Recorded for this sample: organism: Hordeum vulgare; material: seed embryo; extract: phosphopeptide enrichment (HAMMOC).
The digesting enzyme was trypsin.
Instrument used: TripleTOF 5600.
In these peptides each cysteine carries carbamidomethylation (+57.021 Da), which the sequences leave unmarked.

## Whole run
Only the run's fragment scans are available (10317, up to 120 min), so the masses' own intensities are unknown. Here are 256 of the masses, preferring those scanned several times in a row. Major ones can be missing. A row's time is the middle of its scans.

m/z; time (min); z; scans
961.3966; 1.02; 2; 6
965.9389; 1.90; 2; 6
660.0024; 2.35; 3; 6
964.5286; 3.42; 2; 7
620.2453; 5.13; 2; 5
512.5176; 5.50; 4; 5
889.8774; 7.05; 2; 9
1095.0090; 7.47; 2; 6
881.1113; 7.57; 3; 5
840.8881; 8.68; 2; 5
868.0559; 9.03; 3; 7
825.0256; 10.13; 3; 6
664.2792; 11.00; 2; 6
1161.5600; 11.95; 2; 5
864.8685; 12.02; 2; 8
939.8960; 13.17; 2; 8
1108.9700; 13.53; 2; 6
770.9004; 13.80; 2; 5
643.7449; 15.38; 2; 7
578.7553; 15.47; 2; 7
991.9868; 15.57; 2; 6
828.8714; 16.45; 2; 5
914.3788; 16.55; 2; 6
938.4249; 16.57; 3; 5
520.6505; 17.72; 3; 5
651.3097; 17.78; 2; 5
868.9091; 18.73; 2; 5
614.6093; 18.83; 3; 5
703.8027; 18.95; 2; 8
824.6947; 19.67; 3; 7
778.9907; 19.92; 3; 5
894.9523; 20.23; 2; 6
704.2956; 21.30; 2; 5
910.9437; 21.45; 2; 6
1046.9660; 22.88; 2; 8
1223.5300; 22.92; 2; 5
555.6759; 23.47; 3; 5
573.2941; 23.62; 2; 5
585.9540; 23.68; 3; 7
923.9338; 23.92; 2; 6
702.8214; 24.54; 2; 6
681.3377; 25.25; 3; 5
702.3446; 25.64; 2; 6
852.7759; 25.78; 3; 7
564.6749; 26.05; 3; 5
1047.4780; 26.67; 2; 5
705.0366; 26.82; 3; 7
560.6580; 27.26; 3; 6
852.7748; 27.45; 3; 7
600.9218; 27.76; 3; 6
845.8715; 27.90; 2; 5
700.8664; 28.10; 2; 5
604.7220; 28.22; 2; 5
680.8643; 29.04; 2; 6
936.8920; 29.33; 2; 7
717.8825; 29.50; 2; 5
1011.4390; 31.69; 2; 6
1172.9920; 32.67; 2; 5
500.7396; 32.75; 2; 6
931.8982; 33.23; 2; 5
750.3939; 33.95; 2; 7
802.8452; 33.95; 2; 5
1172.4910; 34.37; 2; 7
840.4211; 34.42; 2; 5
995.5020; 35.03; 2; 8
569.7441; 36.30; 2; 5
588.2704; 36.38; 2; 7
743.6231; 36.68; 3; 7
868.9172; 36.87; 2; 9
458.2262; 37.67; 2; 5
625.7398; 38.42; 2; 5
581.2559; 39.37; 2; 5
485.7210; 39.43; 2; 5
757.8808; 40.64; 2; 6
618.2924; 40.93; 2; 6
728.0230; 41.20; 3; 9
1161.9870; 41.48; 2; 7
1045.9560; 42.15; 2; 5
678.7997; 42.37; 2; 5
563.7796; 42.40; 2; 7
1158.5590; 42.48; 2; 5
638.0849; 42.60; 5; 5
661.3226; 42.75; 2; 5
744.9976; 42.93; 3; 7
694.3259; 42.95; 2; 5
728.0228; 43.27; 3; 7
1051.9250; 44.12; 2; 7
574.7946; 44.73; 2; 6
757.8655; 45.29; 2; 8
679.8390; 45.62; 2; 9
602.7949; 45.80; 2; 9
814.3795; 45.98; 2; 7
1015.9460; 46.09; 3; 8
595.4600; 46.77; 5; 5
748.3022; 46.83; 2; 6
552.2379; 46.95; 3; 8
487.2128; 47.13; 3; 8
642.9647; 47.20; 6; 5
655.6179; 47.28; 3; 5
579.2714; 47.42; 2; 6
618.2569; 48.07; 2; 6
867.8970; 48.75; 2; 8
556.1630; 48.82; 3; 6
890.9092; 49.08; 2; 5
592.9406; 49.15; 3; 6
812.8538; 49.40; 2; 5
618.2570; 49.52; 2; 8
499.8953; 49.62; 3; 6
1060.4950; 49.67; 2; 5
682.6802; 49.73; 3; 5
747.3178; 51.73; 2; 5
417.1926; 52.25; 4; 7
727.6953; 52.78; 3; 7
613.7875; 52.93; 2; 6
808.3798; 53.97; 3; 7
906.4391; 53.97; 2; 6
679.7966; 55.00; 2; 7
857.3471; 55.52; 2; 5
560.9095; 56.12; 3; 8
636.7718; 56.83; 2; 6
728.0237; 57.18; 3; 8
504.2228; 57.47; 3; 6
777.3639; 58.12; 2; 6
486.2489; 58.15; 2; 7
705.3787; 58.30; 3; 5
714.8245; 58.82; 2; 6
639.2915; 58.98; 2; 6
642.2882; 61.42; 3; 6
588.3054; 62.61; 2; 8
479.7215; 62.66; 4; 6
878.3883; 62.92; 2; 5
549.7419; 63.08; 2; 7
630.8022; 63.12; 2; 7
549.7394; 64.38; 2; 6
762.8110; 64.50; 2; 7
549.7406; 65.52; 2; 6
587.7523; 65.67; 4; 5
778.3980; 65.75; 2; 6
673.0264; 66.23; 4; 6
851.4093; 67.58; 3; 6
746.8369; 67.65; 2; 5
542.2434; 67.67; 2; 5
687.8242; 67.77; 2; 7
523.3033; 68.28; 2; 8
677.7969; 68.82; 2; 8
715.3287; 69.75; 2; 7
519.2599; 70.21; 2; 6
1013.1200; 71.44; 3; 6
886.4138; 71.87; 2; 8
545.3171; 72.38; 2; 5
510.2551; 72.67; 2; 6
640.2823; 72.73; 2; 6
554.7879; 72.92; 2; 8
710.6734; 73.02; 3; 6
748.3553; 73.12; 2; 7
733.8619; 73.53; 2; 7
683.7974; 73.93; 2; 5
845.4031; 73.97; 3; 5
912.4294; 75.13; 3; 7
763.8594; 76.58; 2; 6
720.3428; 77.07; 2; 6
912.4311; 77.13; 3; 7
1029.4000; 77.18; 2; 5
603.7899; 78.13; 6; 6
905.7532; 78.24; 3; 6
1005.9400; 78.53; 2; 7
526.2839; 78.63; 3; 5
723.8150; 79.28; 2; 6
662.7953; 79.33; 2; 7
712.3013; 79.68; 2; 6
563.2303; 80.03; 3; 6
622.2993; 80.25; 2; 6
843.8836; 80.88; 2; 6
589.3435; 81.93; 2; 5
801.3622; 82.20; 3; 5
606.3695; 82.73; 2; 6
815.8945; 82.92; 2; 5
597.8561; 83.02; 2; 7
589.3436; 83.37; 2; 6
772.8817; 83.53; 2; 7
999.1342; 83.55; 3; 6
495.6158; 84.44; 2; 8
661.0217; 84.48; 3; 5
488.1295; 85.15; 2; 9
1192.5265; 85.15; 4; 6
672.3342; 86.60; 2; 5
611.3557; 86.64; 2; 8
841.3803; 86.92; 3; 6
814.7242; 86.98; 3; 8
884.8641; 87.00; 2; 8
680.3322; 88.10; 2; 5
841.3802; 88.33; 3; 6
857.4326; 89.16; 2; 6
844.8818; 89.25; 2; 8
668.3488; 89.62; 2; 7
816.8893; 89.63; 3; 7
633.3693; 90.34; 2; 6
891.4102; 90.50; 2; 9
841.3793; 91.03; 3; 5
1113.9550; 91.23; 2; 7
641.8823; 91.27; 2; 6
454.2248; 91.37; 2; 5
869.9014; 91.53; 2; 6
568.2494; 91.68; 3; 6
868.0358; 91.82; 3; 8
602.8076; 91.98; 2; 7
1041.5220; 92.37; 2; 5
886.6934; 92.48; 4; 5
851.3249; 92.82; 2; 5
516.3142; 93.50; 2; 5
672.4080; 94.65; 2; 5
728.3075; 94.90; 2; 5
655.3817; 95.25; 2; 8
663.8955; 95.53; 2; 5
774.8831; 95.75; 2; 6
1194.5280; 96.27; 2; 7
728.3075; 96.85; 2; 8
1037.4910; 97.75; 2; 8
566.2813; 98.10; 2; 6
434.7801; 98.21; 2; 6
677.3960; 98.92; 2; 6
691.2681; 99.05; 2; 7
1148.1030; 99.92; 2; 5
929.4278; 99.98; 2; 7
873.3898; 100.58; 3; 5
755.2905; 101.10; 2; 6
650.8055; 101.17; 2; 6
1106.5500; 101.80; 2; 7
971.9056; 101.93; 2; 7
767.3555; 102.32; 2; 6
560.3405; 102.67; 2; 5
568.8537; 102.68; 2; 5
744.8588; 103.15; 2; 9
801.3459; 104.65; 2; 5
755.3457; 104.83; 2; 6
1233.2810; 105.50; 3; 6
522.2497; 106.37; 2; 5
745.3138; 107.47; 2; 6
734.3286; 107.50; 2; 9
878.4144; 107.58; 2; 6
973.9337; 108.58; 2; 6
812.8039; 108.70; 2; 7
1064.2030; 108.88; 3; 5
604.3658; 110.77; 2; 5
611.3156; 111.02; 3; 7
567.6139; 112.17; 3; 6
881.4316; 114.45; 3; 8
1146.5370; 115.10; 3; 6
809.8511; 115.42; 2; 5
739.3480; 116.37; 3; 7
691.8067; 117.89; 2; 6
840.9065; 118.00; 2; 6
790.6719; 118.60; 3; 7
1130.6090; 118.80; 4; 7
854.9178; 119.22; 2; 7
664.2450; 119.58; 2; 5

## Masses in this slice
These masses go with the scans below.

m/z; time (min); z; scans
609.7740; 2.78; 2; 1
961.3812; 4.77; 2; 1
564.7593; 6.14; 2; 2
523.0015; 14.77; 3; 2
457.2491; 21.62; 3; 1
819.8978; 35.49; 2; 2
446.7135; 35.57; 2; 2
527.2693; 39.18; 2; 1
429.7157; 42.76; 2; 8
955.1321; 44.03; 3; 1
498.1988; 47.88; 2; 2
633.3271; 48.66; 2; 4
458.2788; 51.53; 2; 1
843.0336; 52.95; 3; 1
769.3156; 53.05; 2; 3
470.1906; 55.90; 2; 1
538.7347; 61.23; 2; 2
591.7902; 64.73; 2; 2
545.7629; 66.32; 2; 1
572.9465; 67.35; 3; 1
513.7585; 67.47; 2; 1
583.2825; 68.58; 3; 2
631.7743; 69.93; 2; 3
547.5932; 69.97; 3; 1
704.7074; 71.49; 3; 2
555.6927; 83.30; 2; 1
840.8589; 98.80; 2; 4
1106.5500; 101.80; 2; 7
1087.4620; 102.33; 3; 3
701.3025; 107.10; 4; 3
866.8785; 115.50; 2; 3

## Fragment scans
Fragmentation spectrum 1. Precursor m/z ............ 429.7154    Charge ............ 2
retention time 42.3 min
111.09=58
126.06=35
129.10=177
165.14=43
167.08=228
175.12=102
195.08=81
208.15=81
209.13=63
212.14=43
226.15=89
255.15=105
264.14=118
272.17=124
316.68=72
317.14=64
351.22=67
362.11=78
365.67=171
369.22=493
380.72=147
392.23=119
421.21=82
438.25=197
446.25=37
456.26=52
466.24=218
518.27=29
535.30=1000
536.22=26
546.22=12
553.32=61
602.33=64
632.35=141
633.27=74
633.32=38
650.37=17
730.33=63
Candidates, best first:
1. KPPS(+79.97)PPR (98%)
Peak annotations: y1 = 175.12, b2-18 = 208.15, b2-17 = 209.13, b2 = 226.15, y2-17 = 255.15, y2 = 272.17, y6-98^2+ = 316.68, y5^2+ = 317.14, y3-18 = 351.22, internal PPS(+79.97) = 362.11, y6^2+ = 365.67, y3 = 369.22, prec-98^2+ = 380.72, b4-98 = 392.23, y4-98 = 438.25, y5-98 = 535.30, y4 = 536.22, y6-98 = 632.35, y5 = 633.27, y6 = 730.33

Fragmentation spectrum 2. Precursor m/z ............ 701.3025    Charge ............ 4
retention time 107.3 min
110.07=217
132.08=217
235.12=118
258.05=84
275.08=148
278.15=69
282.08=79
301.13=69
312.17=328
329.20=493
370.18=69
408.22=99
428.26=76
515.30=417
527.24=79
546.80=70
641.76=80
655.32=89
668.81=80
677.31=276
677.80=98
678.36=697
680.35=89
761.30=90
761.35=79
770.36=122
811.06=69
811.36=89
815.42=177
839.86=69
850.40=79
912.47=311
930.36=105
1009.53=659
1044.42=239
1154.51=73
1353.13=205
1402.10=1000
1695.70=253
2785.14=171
Candidates, best first:
1. NCDQSRPADHTAMQT(+79.97)PPHYSVPGR (95%)
Peak annotations: immonium H = 110.07, internal PH = 235.12, b2-17 = 258.05, b2 = 275.08, internal HY = 301.13, y3-17 = 312.17, y3 = 329.20, y7^2+ = 408.22, y4 = 428.26, y5 = 515.30, b11^2+ = 641.76, y6 = 678.36, b6 = 761.30, y7 = 815.42, y8 = 912.47, y9 = 1009.53, b9 = 1044.42, b15-98 = 1695.70

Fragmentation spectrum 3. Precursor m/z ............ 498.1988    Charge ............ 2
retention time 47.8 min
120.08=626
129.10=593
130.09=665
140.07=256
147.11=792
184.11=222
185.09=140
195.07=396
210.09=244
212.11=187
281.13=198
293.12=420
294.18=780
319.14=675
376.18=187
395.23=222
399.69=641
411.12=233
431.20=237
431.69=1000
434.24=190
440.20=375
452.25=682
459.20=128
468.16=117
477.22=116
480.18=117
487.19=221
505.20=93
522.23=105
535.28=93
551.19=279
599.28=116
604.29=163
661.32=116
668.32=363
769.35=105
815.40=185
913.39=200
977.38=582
Candidates, best first:
1. QTS(+79.97)M(+15.99)GTFK (75%)
2. QT(+79.97)SM(+15.99)GTFK (25%)
Peak annotations for the first candidate: immonium F = 120.08, y1-18 = 129.10, y1-17 = 130.09, y1 = 147.11, b2-18 = 212.11, y2 = 294.18, y3 = 395.23, y4-18 = 434.24, y4 = 452.25, y5 = 599.28, y6-98 = 668.32, y7-98 = 769.35

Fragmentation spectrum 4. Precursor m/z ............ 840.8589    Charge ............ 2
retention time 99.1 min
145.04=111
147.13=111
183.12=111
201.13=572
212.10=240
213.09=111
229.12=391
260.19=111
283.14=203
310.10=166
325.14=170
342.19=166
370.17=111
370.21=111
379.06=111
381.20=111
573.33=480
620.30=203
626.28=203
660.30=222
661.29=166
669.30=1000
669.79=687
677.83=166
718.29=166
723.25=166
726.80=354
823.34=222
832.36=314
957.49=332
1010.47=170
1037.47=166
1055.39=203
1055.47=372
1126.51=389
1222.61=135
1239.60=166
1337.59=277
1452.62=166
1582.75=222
Candidates, best first:
1. DIDPNASNNS(+79.97)PDTLK (65%)
2. DIDPNAS(+79.97)NNSPDTLK (25%)
Peak annotations for the first candidate: a2 = 201.13, b2 = 229.12, y2 = 260.19, internal PNA = 283.14, y5 = 573.33, y12-98^2+ = 620.30, b6 = 626.28, y12-18^2+ = 660.30, y12^2+ = 669.30, y13-98^2+ = 677.83, y13-17^2+ = 718.29, y13^2+ = 726.80, prec-17^2+ = 832.36, y9-98 = 957.49, y9 = 1055.47, y10 = 1126.51, y12-98 = 1239.60, y12 = 1337.59, y13 = 1452.62

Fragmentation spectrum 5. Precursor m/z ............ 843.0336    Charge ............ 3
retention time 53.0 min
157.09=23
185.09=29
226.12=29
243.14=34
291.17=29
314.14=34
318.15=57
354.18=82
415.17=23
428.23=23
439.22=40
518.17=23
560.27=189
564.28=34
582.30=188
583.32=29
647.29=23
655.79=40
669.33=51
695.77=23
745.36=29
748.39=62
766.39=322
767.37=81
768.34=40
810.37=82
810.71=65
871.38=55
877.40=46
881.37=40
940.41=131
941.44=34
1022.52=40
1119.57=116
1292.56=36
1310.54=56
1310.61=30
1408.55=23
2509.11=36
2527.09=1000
Candidates, best first:
1. SPETGRENS(+79.97)PEGSPGAQPSPGHSGK (75%)
2. SPET(+79.97)GRENSPEGSPGAQPSPGHSGK (5%)
Peak annotations for the first candidate: y3 = 291.17, b3 = 314.14, internal PGAQ = 354.18, y4 = 428.23, y9-17^2+ = 439.22, y12^2+ = 560.27, y6-18 = 564.28, y6 = 582.30, b13-98^2+ = 655.79, y7 = 669.33, b13-18^2+ = 695.77, y16^2+ = 745.36, y8-18 = 748.39, y8 = 766.39, b16-98^2+ = 768.34, prec-98^3+ = 810.37, b8 = 871.38, y9-17 = 877.40, b17^2+ = 881.37, b9-98 = 940.41, y11 = 1022.52, y12 = 1119.57, b13-98 = 1310.54, b13 = 1408.55

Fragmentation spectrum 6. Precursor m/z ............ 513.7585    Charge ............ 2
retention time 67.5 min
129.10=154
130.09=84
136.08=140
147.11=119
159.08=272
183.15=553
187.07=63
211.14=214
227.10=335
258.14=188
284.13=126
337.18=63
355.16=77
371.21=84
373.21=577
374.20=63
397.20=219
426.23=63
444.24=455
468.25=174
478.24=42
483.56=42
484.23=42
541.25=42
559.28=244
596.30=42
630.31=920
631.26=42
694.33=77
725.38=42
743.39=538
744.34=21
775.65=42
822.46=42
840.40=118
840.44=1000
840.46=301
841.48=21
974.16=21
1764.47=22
Candidates, best first:
1. DAPIADAPEK (99%)
Peak annotations: internal PI-28 = 183.15, b2 = 187.07, internal PI = 211.14, y2-18 = 258.14, b3 = 284.13, internal ADAP = 355.16, y3 = 373.21, b4 = 397.20, y4-18 = 426.23, y4 = 444.24, b5 = 468.25, y5 = 559.28, y6 = 630.31, y7-18 = 725.38, y7 = 743.39, y8 = 840.44

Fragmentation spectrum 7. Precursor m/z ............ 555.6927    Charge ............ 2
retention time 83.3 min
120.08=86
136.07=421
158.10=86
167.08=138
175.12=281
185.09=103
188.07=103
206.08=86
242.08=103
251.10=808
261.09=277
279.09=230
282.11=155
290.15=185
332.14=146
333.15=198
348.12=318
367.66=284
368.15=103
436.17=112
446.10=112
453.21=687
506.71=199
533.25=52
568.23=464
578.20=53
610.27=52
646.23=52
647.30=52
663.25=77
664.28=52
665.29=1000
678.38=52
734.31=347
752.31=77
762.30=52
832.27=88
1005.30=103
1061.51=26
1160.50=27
Candidates, best first:
1. DYS(+79.97)PDYDR (99%)
Peak annotations: immonium Y = 136.07, y1 = 175.12, a2 = 251.10, b2-18 = 261.09, b2 = 279.09, y2 = 290.15, y5^2+ = 333.15, b3-98 = 348.12, y6-98^2+ = 367.66, b3 = 446.10, y3 = 453.21, prec-98^2+ = 506.71, y4 = 568.23, y5 = 665.29, y6-98 = 734.31

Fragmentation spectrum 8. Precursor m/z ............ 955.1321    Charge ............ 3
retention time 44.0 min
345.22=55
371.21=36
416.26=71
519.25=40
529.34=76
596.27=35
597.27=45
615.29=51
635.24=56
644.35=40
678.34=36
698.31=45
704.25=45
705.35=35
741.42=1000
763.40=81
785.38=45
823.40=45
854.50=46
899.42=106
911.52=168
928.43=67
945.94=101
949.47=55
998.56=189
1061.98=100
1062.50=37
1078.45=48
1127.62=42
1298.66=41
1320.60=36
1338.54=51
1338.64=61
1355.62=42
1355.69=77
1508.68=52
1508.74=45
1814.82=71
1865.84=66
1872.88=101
Candidates, best first:
1. SPSS(+79.97)PVSVEQLFGIGGNESGIPDIAGLR (45%)
2. S(+79.97)PSSPVSVEQLFGIGGNESGIPDIAGLR (30%)
3. SPS(+79.97)SPVSVEQLFGIGGNESGIPDIAGLR (10%)
Peak annotations for the first candidate: y3 = 345.22, y7^2+ = 371.21, y4 = 416.26, y5 = 529.34, b6 = 635.24, y14^2+ = 678.34, b7-18 = 704.25, y7 = 741.42, y16^2+ = 763.40, y8 = 854.50, y9 = 911.52, prec-17^3+ = 949.47, y10 = 998.56, b10 = 1078.45, y11 = 1127.62, y13 = 1298.66, b12-18 = 1320.60, y14-17 = 1338.64, y14 = 1355.69, b14 = 1508.68, y16-17 = 1508.74, b18 = 1865.84

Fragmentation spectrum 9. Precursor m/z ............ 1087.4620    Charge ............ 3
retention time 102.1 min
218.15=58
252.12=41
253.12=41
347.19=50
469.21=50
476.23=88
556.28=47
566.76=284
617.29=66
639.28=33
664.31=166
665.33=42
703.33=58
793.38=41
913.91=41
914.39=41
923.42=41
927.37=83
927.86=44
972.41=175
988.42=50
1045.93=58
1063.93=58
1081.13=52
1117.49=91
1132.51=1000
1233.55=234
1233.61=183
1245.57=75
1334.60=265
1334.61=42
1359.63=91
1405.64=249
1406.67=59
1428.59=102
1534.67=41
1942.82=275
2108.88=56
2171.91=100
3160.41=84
Candidates, best first: no reliable match

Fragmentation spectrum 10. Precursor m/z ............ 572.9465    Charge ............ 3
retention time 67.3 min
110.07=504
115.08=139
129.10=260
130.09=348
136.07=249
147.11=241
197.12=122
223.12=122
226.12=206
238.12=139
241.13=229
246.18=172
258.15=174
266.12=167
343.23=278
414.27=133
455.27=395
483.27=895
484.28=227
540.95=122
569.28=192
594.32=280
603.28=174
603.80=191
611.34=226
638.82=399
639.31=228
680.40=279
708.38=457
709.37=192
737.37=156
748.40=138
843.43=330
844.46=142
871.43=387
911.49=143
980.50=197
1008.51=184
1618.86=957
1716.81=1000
Candidates, best first:
1. TRGPAPQYHQS(+79.97)APVK (99%)
Peak annotations: immonium H = 110.07, y1-18 = 129.10, y1-17 = 130.09, immonium Y = 136.07, y1 = 147.11, internal PQ = 226.12, b2-17 = 241.13, y2 = 246.18, b2 = 258.15, internal HQ = 266.12, y3 = 343.23, y4 = 414.27, a5 = 455.27, b5 = 483.27, b11-98^2+ = 603.28, y6-98 = 611.34, b12-98^2+ = 638.82, b7 = 708.38, y7-98 = 748.40, b8 = 871.43, y8-98 = 911.49, a9 = 980.50, b9 = 1008.51, prec = 1716.81

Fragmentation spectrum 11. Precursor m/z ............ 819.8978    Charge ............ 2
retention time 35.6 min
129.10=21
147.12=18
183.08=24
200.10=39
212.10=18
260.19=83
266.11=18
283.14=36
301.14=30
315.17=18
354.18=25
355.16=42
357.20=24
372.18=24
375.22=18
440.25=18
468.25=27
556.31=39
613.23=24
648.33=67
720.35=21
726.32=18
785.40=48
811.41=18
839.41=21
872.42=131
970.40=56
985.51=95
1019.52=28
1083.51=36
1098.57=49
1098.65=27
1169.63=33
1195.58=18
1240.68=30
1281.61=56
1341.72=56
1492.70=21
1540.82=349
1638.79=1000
Candidates, best first:
1. AQTAALISHGS(+79.97)FDLK (98%)
Peak annotations: y1-18 = 129.10, y1 = 147.12, b2-17 = 183.08, b2 = 200.10, y2 = 260.19, b3-18 = 283.14, b4-18 = 354.18, b4-17 = 355.16, b4 = 372.18, y3 = 375.22, b6 = 556.31, y6-98 = 648.33, y13^2+ = 720.35, y7-98 = 785.40, y8-98 = 872.42, y8 = 970.40, y9-98 = 985.51, b11-98 = 1019.52, y10-98 = 1098.57, y11-98 = 1169.63, y12-98 = 1240.68, b13-98 = 1281.61, y13-98 = 1341.72, b14 = 1492.70, prec = 1638.79

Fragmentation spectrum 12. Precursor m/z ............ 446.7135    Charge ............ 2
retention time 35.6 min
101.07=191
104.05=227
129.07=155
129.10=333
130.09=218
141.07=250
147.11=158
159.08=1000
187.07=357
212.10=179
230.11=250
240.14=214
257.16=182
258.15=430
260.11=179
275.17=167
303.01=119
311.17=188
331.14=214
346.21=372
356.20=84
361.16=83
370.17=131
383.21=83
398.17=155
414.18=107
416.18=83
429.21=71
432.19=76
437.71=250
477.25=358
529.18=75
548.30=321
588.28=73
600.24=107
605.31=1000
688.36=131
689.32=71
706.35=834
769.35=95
Candidates, best first:
1. DATGAMAQK (99%)
Peak annotations: immonium M = 104.05, internal GA = 129.07, y1-18 = 129.10, y1-17 = 130.09, y1 = 147.11, a2 = 159.08, b2 = 187.07, y2-18 = 257.16, y2-17 = 258.15, internal GAM = 260.11, y2 = 275.17, internal MAQ = 331.14, y3 = 346.21, b5-18 = 398.17, b5 = 416.18, prec-18^2+ = 437.71, y4 = 477.25, y5 = 548.30, y6-17 = 588.28, b7-18 = 600.24, y6 = 605.31, y7-18 = 688.36, y7-17 = 689.32, y7 = 706.35

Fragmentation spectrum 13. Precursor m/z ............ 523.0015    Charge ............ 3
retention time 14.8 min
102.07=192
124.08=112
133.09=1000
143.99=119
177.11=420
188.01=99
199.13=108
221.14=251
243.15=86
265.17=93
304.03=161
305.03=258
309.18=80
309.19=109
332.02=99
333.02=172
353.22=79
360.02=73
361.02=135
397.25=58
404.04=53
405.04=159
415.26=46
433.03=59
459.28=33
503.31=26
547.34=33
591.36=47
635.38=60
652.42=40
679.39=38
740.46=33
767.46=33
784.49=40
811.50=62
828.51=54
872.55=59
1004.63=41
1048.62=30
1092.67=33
Candidates, best first: no peptide assigned

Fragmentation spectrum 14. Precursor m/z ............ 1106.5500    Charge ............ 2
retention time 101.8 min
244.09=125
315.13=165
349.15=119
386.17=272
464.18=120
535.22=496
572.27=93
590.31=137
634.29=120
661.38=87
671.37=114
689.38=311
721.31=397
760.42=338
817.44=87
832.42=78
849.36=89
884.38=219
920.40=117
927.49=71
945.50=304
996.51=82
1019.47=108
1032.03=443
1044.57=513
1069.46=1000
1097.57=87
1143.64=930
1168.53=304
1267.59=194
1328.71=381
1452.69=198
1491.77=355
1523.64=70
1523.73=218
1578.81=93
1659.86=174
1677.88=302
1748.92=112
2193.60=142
Candidates, best first:
1. SDLNHLRSVADEDGRSLAEK (25%)
Peak annotations: y7 = 760.42, y18-18^2+ = 996.51, prec-18^2+ = 1097.57, b13 = 1452.69

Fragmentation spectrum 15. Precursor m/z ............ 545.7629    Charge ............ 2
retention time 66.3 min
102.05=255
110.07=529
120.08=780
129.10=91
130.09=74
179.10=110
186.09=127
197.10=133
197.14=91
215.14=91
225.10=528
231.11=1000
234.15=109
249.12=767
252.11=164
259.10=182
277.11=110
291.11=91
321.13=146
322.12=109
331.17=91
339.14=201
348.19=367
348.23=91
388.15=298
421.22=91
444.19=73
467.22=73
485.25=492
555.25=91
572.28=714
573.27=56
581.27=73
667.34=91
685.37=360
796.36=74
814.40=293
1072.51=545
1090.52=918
Candidates, best first:
1. EFELSHNSK (99%)
Peak annotations: a1 = 102.05, immonium H = 110.07, immonium F = 120.08, y1-17 = 130.09, internal SH = 225.10, y2 = 234.15, a2 = 249.12, internal HN = 252.11, b2-18 = 259.10, internal SHN-18 = 321.13, y3-17 = 331.17, internal SHN = 339.14, y3 = 348.19, b3-18 = 388.15, internal ELSH = 467.22, y4 = 485.25, y5-17 = 555.25, y5 = 572.28, y6 = 685.37, y7 = 814.40, prec = 1090.52

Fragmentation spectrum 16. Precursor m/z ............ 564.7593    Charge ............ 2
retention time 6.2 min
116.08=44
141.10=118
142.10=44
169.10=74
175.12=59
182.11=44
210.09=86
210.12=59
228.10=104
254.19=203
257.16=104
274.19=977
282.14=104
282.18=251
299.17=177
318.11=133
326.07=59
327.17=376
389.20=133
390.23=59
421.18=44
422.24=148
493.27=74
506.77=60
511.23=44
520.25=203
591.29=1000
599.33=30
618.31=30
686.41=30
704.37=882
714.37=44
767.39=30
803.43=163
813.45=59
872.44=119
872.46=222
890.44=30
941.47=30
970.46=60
Candidates, best first:
1. ASS(+79.97)VIAMDVR (90%)
2. AS(+79.97)SVIAMDVR (10%)
Peak annotations for the first candidate: y1 = 175.12, b3-98 = 228.10, y2-17 = 257.16, y2 = 274.19, internal AMD = 318.11, b3 = 326.07, b4-98 = 327.17, y4 = 520.25, y5 = 591.29, y6 = 704.37, y7 = 803.43, y8-98 = 872.46, y8 = 970.46

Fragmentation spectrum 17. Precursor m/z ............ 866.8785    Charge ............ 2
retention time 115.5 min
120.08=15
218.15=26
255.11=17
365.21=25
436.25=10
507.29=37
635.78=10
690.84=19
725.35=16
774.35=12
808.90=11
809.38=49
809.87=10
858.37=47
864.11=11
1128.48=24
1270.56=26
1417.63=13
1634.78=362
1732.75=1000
Candidates, best first:
1. NAS(+79.97)ATSLRDDDAAFAK (85%)
Peak annotations: immonium F = 120.08, y2 = 218.15, b3-98 = 255.11, y3 = 365.21, y4 = 436.25, y5 = 507.29, b13-98^2+ = 635.78, y13^2+ = 690.84, y14-98^2+ = 725.35, y14^2+ = 774.35, y15^2+ = 809.87, prec-17^2+ = 858.37, b11-98 = 1128.48, b13-98 = 1270.56, b14-98 = 1417.63, prec = 1732.75

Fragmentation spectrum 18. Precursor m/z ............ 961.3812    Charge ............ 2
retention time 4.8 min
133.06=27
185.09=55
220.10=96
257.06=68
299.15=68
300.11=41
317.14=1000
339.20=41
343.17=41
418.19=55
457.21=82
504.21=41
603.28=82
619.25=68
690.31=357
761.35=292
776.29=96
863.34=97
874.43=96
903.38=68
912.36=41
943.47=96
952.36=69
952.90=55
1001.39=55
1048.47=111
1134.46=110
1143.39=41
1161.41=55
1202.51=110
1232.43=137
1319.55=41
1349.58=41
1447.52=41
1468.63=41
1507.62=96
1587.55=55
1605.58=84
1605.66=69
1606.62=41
Candidates, best first:
1. NASTS(+79.97)SDMSSLASQGTPSN (25%)
2. NAS(+79.97)TSSDMSSLASQGTPSN (25%)
3. NASTSS(+79.97)DMSSLASQGTPSN (20%)
4. NASTSSDMS(+79.97)SLASQGTPSN (10%)
Peak annotations for the first candidate: y1 = 133.06, internal PS = 185.09, y2 = 220.10, y3-17 = 300.11, y3 = 317.14, y4 = 418.19, y5-18 = 457.21, y6 = 603.28, y7 = 690.31, y8 = 761.35, b8-98 = 776.29, y9 = 874.43, y10-18 = 943.47, prec-18^2+ = 952.36, b12-98 = 1134.46, b11-18 = 1143.39, b11 = 1161.41, b12 = 1232.43, b14-98 = 1349.58, b14 = 1447.52, b16-98 = 1507.62, b16 = 1605.58

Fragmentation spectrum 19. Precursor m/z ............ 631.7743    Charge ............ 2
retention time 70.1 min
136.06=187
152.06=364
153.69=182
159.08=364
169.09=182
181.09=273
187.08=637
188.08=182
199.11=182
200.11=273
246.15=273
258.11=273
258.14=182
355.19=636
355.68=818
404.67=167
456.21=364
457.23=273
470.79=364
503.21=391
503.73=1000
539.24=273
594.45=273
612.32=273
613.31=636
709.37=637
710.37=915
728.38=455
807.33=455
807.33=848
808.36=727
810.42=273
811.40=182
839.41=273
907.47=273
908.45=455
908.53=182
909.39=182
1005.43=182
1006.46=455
Candidates, best first:
1. DAAPTPPAES(+79.97)AR (90%)
Peak annotations: b3 = 258.11, y7-98^2+ = 355.19, b5 = 456.21, y6-98 = 612.32, y7-98 = 709.37, y7 = 807.33, y8-98 = 810.42, y9-98 = 907.47, y9 = 1005.43

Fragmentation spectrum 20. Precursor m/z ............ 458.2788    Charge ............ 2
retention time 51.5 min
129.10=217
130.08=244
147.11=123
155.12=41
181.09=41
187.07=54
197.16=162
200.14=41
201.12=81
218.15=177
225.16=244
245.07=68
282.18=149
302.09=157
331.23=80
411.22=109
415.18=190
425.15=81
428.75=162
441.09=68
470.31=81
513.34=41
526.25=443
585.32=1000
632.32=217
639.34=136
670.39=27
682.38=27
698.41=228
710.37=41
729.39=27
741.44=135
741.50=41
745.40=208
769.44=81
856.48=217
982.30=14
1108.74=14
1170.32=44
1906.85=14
Candidates, best first: none found

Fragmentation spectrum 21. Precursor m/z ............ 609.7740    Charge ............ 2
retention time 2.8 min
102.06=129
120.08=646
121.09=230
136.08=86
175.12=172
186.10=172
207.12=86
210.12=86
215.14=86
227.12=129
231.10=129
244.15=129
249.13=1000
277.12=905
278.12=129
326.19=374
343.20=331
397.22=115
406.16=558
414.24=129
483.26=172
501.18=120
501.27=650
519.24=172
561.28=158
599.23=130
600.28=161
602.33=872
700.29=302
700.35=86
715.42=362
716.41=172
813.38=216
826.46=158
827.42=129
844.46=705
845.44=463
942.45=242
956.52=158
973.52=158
Candidates, best first:
1. FEELTSAVS(+79.97)R (95%)
Peak annotations: immonium F = 120.08, y1 = 175.12, internal LT = 215.14, y2-98 = 244.15, a2 = 249.13, b2 = 277.12, y3-98 = 343.20, b3 = 406.16, y4-98 = 414.24, y5-98 = 501.27, b4 = 519.24, y6-98 = 602.33, y6 = 700.29, y7 = 813.38, y8-98 = 844.46

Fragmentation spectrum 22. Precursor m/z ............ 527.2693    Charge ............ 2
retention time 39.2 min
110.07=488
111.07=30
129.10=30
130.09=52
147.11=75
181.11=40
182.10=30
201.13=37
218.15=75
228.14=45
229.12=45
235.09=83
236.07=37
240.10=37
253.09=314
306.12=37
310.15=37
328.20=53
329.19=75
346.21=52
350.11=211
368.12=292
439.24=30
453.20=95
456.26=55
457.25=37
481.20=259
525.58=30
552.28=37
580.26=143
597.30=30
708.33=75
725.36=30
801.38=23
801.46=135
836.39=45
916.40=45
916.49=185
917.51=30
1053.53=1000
Candidates, best first:
1. HDDIVQQAK (99%)
Peak annotations: immonium H = 110.07, y1-17 = 130.09, y1 = 147.11, y2-17 = 201.13, internal DI = 229.12, b2 = 253.09, y3-17 = 329.19, y3 = 346.21, b3-18 = 350.11, b3 = 368.12, y4-18 = 456.26, b4 = 481.20, a5 = 552.28, b5 = 580.26, b6 = 708.33, b7 = 836.39, y8 = 916.49, prec = 1053.53

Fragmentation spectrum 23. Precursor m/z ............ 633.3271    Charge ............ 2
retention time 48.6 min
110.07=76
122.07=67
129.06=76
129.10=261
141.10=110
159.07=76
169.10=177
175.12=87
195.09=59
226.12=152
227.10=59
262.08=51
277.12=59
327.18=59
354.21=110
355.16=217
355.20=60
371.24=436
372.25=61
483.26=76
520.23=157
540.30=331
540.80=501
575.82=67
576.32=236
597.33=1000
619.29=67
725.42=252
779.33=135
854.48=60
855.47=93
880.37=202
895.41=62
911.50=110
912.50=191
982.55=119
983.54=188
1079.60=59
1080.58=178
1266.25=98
Candidates, best first:
1. DAPAGEKPEPVR (99%)
Peak annotations: internal AP-28 = 141.10, a2 = 159.07, internal AP = 169.10, y1 = 175.12, internal PAG = 226.12, internal PE = 227.10, y3-17 = 354.21, b4 = 355.16, y3 = 371.24, y4-17 = 483.26, y10^2+ = 540.30, y11^2+ = 575.82, y5 = 597.33, y6 = 725.42, y7 = 854.48, b9 = 895.41, y8 = 911.50, y9 = 982.55, y10 = 1079.60

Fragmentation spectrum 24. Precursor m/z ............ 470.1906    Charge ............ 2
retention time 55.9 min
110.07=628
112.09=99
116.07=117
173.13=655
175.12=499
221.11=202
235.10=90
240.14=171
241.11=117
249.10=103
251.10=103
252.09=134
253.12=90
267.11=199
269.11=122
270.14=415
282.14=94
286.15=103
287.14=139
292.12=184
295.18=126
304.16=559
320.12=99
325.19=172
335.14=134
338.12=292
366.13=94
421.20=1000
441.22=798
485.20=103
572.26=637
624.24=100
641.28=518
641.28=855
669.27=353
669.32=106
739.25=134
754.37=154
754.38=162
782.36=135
Candidates, best first:
1. SLS(+79.97)MHER (98%)
Peak annotations: immonium H = 110.07, immonium R-17 = 112.09, a2 = 173.13, y1 = 175.12, internal HE-18 = 249.10, internal HE = 267.11, b3-98 = 270.14, y2-18 = 286.15, y2-17 = 287.14, y2 = 304.16, prec-98^2+ = 421.20, y3 = 441.22, y4 = 572.26, y5-98 = 641.28, y5 = 739.25, y6-98 = 754.37

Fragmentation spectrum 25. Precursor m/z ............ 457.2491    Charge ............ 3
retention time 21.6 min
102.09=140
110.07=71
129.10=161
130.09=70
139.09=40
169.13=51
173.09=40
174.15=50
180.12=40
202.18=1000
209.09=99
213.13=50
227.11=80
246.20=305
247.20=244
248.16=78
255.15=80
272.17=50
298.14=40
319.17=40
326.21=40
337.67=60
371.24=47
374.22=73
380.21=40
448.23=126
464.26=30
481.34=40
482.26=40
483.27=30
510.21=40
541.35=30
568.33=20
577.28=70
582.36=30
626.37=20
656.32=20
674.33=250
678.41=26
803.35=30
Candidates, best first:
1. NKKPVEPEAETK (90%)
Peak annotations: y1-18 = 129.10, y1-17 = 130.09, y2 = 248.16, y6^2+ = 337.67, b3 = 371.24, y4 = 448.23, y5 = 577.28, y6-18 = 656.32, y6 = 674.33

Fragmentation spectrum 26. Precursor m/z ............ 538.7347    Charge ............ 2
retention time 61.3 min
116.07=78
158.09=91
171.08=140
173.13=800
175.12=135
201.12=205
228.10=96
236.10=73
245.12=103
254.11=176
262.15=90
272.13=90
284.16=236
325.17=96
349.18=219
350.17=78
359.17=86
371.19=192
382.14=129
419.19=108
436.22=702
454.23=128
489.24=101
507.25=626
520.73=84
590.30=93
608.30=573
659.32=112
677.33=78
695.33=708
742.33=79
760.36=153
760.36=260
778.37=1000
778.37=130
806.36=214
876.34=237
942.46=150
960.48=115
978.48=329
Candidates, best first:
1. SLT(+79.97)STASSSR (99%)
Peak annotations: y1-17 = 158.09, a2 = 173.13, y1 = 175.12, b2 = 201.12, y2-17 = 245.12, y2 = 262.15, b3-98 = 284.16, y3 = 349.18, b4-98 = 371.19, b3 = 382.14, y4-17 = 419.19, y4 = 436.22, y5-18 = 489.24, y5 = 507.25, y6 = 608.30, y7 = 695.33, y8-98 = 778.37, y8 = 876.34

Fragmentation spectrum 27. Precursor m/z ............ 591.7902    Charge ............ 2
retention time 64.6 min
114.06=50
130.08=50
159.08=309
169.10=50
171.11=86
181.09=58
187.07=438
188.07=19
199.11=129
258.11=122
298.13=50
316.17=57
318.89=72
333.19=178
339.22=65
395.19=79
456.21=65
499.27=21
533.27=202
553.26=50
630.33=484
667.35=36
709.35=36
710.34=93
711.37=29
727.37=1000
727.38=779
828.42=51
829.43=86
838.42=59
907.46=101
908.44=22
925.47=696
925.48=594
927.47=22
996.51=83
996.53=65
Against scan 19, this peptide measures about 79.97 Da lighter. Recurring here: scan 19's b3 and b5. Shifted by that mass: scan 19's y7 to 727.37, y9 to 925.48.
Candidates, best first:
1. DAAPTPPAESAR (99%)
Peak annotations: a2 = 159.08, internal AP = 169.10, internal PT-28 = 171.11, b2 = 187.07, internal PT = 199.11, b3 = 258.11, y3 = 333.19, internal PPAE = 395.19, b5 = 456.21, y5 = 533.27, b6 = 553.26, y6 = 630.33, y7-18 = 709.35, y7-17 = 710.34, y7 = 727.37, y8 = 828.42, y9-18 = 907.46, y9-17 = 908.44, y9 = 925.48, y10 = 996.51

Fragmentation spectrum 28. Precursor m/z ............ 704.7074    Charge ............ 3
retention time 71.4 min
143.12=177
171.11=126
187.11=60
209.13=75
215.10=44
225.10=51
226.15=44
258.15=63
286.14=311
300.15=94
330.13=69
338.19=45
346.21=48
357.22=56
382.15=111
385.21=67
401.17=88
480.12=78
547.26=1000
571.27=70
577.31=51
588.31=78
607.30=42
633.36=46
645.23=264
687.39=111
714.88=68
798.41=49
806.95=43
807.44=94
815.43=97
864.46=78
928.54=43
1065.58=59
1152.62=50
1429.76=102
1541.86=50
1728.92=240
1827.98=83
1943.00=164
Candidates, best first:
1. GLDVDALYISHIQVNQAQK (99%)
Peak annotations: a2 = 143.12, b2 = 171.11, a3 = 258.15, b3 = 286.14, internal DAL = 300.15, internal DVD = 330.13, internal ISH = 338.19, y3 = 346.21, a4 = 357.22, b4 = 385.21, internal DVDA = 401.17, b6 = 571.27, y5 = 588.31, y11^2+ = 633.36, y6 = 687.39, y12^2+ = 714.88, y7-17 = 798.41, y14^2+ = 806.95, y7 = 815.43, y15^2+ = 864.46, y9 = 1065.58, y10 = 1152.62, y13 = 1541.86

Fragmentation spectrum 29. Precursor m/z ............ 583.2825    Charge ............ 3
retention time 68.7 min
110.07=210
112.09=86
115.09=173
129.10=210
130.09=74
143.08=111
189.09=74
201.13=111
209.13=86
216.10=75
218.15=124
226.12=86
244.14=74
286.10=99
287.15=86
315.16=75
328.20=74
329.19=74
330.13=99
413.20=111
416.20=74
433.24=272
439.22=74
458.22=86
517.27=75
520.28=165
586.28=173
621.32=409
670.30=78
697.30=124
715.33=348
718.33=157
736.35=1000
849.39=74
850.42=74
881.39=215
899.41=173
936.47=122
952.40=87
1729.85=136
Candidates, best first:
1. AADKAEEPSLDTSSQAK (99%)
Peak annotations: a2 = 115.09, y1-18 = 129.10, b2 = 143.08, internal TS = 189.09, y2 = 218.15, y3-17 = 329.19, internal PSLD = 413.20, y4 = 433.24, b5-18 = 439.22, internal KAEE = 458.22, y10^2+ = 517.27, y5 = 520.28, b6 = 586.28, y6 = 621.32, b7-18 = 697.30, b7 = 715.33, y7-18 = 718.33, y7 = 736.35, b9-18 = 881.39, b9 = 899.41, y9 = 936.47

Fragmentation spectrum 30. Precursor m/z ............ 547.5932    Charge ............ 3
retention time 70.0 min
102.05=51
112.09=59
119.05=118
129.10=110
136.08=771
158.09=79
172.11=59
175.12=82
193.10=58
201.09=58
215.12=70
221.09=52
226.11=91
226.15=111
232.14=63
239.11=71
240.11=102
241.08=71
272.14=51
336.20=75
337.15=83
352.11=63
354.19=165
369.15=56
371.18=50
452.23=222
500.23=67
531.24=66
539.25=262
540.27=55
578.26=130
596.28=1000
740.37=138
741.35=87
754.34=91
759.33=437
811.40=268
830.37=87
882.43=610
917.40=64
Candidates, best first:
1. KPQQEEAAYGSGYGR (99%)
Peak annotations: immonium R-17 = 112.09, immonium Y = 136.08, y1-17 = 158.09, y1 = 175.12, internal YG-28 = 193.10, internal EA = 201.09, y2-17 = 215.12, internal YG = 221.09, b2 = 226.15, y2 = 232.14, b3-18 = 336.20, y4 = 452.23, y5 = 539.25, y6-18 = 578.26, y6 = 596.28, b6 = 740.37, y7-18 = 741.35, y7 = 759.33, b7 = 811.40, y8 = 830.37, b8 = 882.43

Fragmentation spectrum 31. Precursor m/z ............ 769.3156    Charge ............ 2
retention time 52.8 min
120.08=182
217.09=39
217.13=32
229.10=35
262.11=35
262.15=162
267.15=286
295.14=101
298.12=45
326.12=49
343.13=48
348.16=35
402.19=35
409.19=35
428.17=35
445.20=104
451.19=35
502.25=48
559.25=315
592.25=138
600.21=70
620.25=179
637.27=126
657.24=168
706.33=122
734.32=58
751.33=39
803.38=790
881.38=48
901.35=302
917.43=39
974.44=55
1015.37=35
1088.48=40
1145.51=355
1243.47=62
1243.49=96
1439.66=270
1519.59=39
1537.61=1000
Candidates, best first: not identified

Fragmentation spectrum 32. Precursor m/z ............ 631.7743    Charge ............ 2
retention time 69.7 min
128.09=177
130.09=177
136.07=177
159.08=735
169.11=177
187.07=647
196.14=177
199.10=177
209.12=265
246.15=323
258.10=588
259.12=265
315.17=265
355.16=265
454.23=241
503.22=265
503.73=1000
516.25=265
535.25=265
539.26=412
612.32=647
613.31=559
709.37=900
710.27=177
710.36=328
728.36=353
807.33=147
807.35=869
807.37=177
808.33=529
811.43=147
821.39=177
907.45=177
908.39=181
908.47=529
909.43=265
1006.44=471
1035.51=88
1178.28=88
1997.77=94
Against scan 27, the neutral mass is about 79.97 Da heavier. Recurring here: scan 27's b2. Shifted by that mass: that scan's y7 to 807.35, y8 to 908.39.
Candidates, best first:
1. DAAPTPPAES(+79.97)AR (99%)
Peak annotations: a2 = 159.08, b2 = 187.07, y2 = 246.15, y3-98 = 315.17, b4 = 355.16, y9-98^2+ = 454.23, y9^2+ = 503.22, b6-18 = 535.25, y6-98 = 612.32, y7-98 = 709.37, y7 = 807.35, y9-98 = 907.45, y8 = 908.39

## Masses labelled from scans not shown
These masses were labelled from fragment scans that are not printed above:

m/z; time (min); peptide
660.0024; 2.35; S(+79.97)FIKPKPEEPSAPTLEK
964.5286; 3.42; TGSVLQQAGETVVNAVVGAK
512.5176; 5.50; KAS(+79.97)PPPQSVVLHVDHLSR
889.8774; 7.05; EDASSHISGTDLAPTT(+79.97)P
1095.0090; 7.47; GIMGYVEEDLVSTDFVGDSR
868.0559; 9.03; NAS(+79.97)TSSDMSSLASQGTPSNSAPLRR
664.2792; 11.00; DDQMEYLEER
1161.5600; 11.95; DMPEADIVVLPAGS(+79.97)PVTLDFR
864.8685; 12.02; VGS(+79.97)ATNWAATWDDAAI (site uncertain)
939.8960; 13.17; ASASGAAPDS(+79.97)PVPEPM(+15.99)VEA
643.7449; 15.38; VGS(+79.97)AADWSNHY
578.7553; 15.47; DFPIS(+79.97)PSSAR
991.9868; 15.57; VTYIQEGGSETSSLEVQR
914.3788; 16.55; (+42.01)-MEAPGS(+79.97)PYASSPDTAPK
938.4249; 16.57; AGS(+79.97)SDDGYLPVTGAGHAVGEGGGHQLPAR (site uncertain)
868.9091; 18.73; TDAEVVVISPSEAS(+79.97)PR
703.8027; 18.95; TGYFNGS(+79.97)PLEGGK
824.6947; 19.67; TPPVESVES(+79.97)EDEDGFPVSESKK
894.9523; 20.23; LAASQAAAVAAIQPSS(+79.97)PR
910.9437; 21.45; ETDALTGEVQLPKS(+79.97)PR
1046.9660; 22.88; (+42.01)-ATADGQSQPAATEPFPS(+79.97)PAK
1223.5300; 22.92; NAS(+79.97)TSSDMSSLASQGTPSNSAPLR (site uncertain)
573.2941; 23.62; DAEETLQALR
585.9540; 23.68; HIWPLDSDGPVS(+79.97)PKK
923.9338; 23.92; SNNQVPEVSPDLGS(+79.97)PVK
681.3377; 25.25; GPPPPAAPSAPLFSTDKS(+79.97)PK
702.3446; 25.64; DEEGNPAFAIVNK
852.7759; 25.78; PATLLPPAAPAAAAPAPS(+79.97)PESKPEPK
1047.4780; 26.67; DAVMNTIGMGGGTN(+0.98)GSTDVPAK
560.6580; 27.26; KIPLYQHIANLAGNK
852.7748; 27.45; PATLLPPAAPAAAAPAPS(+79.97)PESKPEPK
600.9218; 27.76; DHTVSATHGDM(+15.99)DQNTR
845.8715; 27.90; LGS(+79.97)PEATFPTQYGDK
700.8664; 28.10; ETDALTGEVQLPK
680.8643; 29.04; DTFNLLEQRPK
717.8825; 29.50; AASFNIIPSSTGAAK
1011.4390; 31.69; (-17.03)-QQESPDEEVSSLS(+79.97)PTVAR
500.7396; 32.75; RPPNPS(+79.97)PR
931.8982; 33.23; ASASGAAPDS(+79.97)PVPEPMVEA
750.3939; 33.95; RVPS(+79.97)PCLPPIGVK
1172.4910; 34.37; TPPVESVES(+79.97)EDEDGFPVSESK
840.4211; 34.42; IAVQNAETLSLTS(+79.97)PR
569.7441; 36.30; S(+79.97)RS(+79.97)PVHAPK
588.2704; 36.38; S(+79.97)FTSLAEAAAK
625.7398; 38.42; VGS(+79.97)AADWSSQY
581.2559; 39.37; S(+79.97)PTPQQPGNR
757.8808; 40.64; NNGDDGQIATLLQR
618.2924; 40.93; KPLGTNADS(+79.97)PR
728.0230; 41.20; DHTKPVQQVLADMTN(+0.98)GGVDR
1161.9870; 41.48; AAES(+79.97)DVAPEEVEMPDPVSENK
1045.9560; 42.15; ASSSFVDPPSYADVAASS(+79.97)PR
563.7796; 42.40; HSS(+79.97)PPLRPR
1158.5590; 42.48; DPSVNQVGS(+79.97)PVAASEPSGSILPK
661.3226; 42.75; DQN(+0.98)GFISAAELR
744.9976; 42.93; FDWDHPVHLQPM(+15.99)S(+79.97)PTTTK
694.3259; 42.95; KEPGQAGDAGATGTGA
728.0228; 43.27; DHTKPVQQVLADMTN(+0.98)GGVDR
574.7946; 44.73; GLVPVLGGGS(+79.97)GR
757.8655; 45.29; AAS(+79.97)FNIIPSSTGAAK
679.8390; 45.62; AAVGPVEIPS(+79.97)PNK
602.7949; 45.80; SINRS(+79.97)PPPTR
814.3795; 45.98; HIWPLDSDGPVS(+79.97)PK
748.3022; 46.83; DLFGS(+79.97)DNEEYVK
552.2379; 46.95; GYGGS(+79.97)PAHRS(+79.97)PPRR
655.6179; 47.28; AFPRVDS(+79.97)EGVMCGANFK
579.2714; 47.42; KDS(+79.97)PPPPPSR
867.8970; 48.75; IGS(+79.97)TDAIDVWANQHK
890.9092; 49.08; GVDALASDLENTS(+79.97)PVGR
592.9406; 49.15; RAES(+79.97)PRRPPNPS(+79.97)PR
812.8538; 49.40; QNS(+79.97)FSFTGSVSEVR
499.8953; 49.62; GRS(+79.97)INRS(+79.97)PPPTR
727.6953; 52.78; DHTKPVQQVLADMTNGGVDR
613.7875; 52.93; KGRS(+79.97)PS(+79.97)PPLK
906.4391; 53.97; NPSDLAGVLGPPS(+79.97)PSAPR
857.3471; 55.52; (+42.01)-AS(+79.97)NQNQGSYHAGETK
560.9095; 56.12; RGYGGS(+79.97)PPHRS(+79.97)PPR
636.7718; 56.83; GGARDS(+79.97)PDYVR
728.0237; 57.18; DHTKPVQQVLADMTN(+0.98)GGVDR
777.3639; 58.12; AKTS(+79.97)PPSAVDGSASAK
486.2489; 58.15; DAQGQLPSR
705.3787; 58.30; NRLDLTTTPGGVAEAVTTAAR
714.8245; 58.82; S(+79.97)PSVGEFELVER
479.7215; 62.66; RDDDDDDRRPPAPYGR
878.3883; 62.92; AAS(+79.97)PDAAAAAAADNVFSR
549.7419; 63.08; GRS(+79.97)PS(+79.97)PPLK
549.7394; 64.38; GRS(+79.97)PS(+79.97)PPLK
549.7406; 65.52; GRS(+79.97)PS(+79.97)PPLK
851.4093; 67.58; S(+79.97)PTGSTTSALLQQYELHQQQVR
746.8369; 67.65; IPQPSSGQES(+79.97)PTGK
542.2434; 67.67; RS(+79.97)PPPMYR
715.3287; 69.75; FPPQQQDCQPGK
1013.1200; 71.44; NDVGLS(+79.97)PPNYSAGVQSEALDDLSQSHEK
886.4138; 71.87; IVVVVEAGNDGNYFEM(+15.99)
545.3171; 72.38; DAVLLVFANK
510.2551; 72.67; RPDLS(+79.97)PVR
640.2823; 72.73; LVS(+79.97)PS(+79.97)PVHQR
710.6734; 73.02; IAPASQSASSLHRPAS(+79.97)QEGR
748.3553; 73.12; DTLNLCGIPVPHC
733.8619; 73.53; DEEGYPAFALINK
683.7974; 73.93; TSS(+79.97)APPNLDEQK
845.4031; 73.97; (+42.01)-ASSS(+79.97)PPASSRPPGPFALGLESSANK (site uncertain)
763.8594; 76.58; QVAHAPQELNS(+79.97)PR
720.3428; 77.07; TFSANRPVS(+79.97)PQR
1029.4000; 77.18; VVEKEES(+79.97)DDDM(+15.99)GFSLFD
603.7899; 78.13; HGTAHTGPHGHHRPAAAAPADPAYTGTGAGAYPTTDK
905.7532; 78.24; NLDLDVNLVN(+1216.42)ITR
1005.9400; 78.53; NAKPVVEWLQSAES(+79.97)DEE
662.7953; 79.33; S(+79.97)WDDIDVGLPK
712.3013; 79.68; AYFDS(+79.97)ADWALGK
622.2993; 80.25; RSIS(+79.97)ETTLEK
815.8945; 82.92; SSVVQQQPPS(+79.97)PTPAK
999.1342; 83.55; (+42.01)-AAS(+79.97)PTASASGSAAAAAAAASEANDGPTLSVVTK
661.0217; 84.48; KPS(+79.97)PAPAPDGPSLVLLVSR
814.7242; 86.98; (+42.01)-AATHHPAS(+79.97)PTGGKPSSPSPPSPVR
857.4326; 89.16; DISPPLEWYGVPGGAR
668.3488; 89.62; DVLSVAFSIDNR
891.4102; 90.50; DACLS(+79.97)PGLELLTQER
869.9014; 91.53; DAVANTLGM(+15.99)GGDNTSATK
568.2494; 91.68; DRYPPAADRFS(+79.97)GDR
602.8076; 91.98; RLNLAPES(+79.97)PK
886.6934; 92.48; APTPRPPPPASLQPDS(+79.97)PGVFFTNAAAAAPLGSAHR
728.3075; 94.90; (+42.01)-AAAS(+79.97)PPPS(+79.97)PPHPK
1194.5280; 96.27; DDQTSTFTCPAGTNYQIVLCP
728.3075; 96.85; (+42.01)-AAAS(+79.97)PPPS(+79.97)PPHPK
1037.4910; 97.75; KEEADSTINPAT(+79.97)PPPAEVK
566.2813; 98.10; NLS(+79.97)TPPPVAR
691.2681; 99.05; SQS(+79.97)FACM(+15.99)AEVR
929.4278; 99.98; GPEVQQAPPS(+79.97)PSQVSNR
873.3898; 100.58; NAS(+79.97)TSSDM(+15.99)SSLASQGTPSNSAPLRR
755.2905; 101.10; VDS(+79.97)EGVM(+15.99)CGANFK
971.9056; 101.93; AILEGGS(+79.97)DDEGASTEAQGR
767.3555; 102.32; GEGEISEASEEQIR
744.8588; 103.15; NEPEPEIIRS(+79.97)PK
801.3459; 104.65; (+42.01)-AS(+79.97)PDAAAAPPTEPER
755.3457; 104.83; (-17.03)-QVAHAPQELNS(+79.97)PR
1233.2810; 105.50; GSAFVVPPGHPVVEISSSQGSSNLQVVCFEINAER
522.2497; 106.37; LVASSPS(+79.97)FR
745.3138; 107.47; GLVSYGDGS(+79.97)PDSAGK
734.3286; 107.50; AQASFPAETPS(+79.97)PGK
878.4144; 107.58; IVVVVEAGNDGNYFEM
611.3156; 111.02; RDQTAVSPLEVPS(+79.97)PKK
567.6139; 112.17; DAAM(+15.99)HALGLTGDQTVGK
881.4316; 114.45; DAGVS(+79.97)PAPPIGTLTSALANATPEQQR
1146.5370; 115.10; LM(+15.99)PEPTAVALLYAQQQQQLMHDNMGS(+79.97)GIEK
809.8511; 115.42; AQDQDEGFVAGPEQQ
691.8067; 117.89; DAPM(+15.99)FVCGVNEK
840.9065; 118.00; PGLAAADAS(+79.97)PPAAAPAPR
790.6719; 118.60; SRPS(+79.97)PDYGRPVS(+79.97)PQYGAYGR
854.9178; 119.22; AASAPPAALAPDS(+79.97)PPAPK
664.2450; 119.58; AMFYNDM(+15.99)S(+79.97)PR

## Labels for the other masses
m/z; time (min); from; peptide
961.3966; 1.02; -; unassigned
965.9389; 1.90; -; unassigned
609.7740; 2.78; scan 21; FEELTSAVS(+79.97)R
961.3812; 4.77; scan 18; NASTS(+79.97)SDMSSLASQGTPSN (site uncertain)
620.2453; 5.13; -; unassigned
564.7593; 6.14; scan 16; ASS(+79.97)VIAMDVR (site uncertain)
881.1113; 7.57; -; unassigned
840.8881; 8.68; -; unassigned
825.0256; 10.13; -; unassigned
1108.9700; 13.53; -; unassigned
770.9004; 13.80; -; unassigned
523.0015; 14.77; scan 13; unassigned
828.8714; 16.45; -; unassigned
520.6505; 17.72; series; likely an ethoxylated polymer, in a series with steps of C2H4O
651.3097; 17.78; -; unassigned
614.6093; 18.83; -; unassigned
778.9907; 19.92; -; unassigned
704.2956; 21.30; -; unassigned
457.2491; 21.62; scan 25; NKKPVEPEAETK
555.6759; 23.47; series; likely an ethoxylated polymer, in a series with steps of C2H4O
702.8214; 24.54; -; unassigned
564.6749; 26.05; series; likely an ethoxylated polymer, in a series with steps of C2H4O
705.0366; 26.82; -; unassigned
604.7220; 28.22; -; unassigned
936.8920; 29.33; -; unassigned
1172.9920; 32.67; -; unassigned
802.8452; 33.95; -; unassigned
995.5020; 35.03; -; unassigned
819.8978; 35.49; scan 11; AQTAALISHGS(+79.97)FDLK
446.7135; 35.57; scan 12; DATGAMAQK
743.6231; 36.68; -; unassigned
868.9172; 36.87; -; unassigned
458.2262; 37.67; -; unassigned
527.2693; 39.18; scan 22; HDDIVQQAK
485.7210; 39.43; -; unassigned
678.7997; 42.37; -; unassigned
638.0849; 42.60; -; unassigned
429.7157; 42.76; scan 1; KPPS(+79.97)PPR
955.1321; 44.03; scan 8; SPSS(+79.97)PVSVEQLFGIGGNESGIPDIAGLR (site uncertain)
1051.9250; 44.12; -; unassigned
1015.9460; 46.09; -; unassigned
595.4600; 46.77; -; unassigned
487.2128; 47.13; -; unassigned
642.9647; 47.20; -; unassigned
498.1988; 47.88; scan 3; QTS(+79.97)M(+15.99)GTFK (site uncertain)
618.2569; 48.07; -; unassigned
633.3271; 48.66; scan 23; DAPAGEKPEPVR
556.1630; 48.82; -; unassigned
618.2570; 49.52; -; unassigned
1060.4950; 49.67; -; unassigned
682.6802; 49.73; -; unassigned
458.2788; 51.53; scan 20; unassigned
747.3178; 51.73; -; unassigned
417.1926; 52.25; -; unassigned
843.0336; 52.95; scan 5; SPETGRENS(+79.97)PEGSPGAQPSPGHSGK (site uncertain)
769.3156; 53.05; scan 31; unassigned
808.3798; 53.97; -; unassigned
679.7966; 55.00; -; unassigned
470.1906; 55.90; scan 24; SLS(+79.97)MHER
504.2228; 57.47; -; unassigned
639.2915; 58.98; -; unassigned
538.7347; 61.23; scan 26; SLT(+79.97)STASSSR
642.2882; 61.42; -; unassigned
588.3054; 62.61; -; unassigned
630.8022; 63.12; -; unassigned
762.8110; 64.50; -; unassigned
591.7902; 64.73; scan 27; DAAPTPPAESAR
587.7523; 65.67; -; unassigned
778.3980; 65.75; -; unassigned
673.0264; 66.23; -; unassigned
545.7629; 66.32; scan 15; EFELSHNSK
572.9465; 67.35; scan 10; TRGPAPQYHQS(+79.97)APVK
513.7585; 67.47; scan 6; DAPIADAPEK
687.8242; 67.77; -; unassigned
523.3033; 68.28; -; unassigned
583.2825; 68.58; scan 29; AADKAEEPSLDTSSQAK
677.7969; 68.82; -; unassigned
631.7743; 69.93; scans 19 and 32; DAAPTPPAES(+79.97)AR
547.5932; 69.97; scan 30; KPQQEEAAYGSGYGR
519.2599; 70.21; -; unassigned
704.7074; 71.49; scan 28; GLDVDALYISHIQVNQAQK
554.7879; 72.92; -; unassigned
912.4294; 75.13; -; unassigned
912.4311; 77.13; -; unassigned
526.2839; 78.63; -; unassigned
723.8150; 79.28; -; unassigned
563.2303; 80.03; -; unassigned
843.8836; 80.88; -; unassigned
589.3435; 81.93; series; likely an ethoxylated polymer, in a series with steps of C2H4O
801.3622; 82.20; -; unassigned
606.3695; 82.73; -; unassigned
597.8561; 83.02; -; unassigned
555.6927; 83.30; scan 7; DYS(+79.97)PDYDR
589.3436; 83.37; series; likely an ethoxylated polymer, in a series with steps of C2H4O
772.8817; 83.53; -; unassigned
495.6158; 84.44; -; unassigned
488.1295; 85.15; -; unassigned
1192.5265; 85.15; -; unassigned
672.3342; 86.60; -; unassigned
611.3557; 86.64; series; likely an ethoxylated polymer, in a series with steps of C2H4O
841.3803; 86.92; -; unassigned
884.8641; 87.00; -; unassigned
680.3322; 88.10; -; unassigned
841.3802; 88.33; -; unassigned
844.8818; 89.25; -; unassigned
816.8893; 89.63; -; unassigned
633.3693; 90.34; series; likely an ethoxylated polymer, in a series with steps of C2H4O
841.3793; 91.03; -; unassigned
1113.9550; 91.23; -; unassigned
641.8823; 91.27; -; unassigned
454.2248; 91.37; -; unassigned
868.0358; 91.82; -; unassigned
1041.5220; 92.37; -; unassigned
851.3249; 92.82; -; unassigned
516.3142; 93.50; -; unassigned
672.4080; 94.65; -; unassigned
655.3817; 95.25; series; likely an ethoxylated polymer, in a series with steps of C2H4O
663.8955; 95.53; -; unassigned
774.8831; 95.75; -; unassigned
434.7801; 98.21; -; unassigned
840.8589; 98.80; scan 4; DIDPNASNNS(+79.97)PDTLK (site uncertain)
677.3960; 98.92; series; likely an ethoxylated polymer, in a series with steps of C2H4O
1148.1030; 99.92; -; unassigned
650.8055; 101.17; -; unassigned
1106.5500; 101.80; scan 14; SDLNHLRSVADEDGRSLAEK (only a guess)
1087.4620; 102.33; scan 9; unassigned
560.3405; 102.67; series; likely an ethoxylated polymer, in a series with steps of C2H4O
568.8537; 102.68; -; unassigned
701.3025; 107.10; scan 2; NCDQSRPADHTAMQT(+79.97)PPHYSVPGR
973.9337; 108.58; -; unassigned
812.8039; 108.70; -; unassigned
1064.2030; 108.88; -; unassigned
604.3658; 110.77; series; likely an ethoxylated polymer, in a series with steps of C2H4O
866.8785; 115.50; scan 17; NAS(+79.97)ATSLRDDDAAFAK
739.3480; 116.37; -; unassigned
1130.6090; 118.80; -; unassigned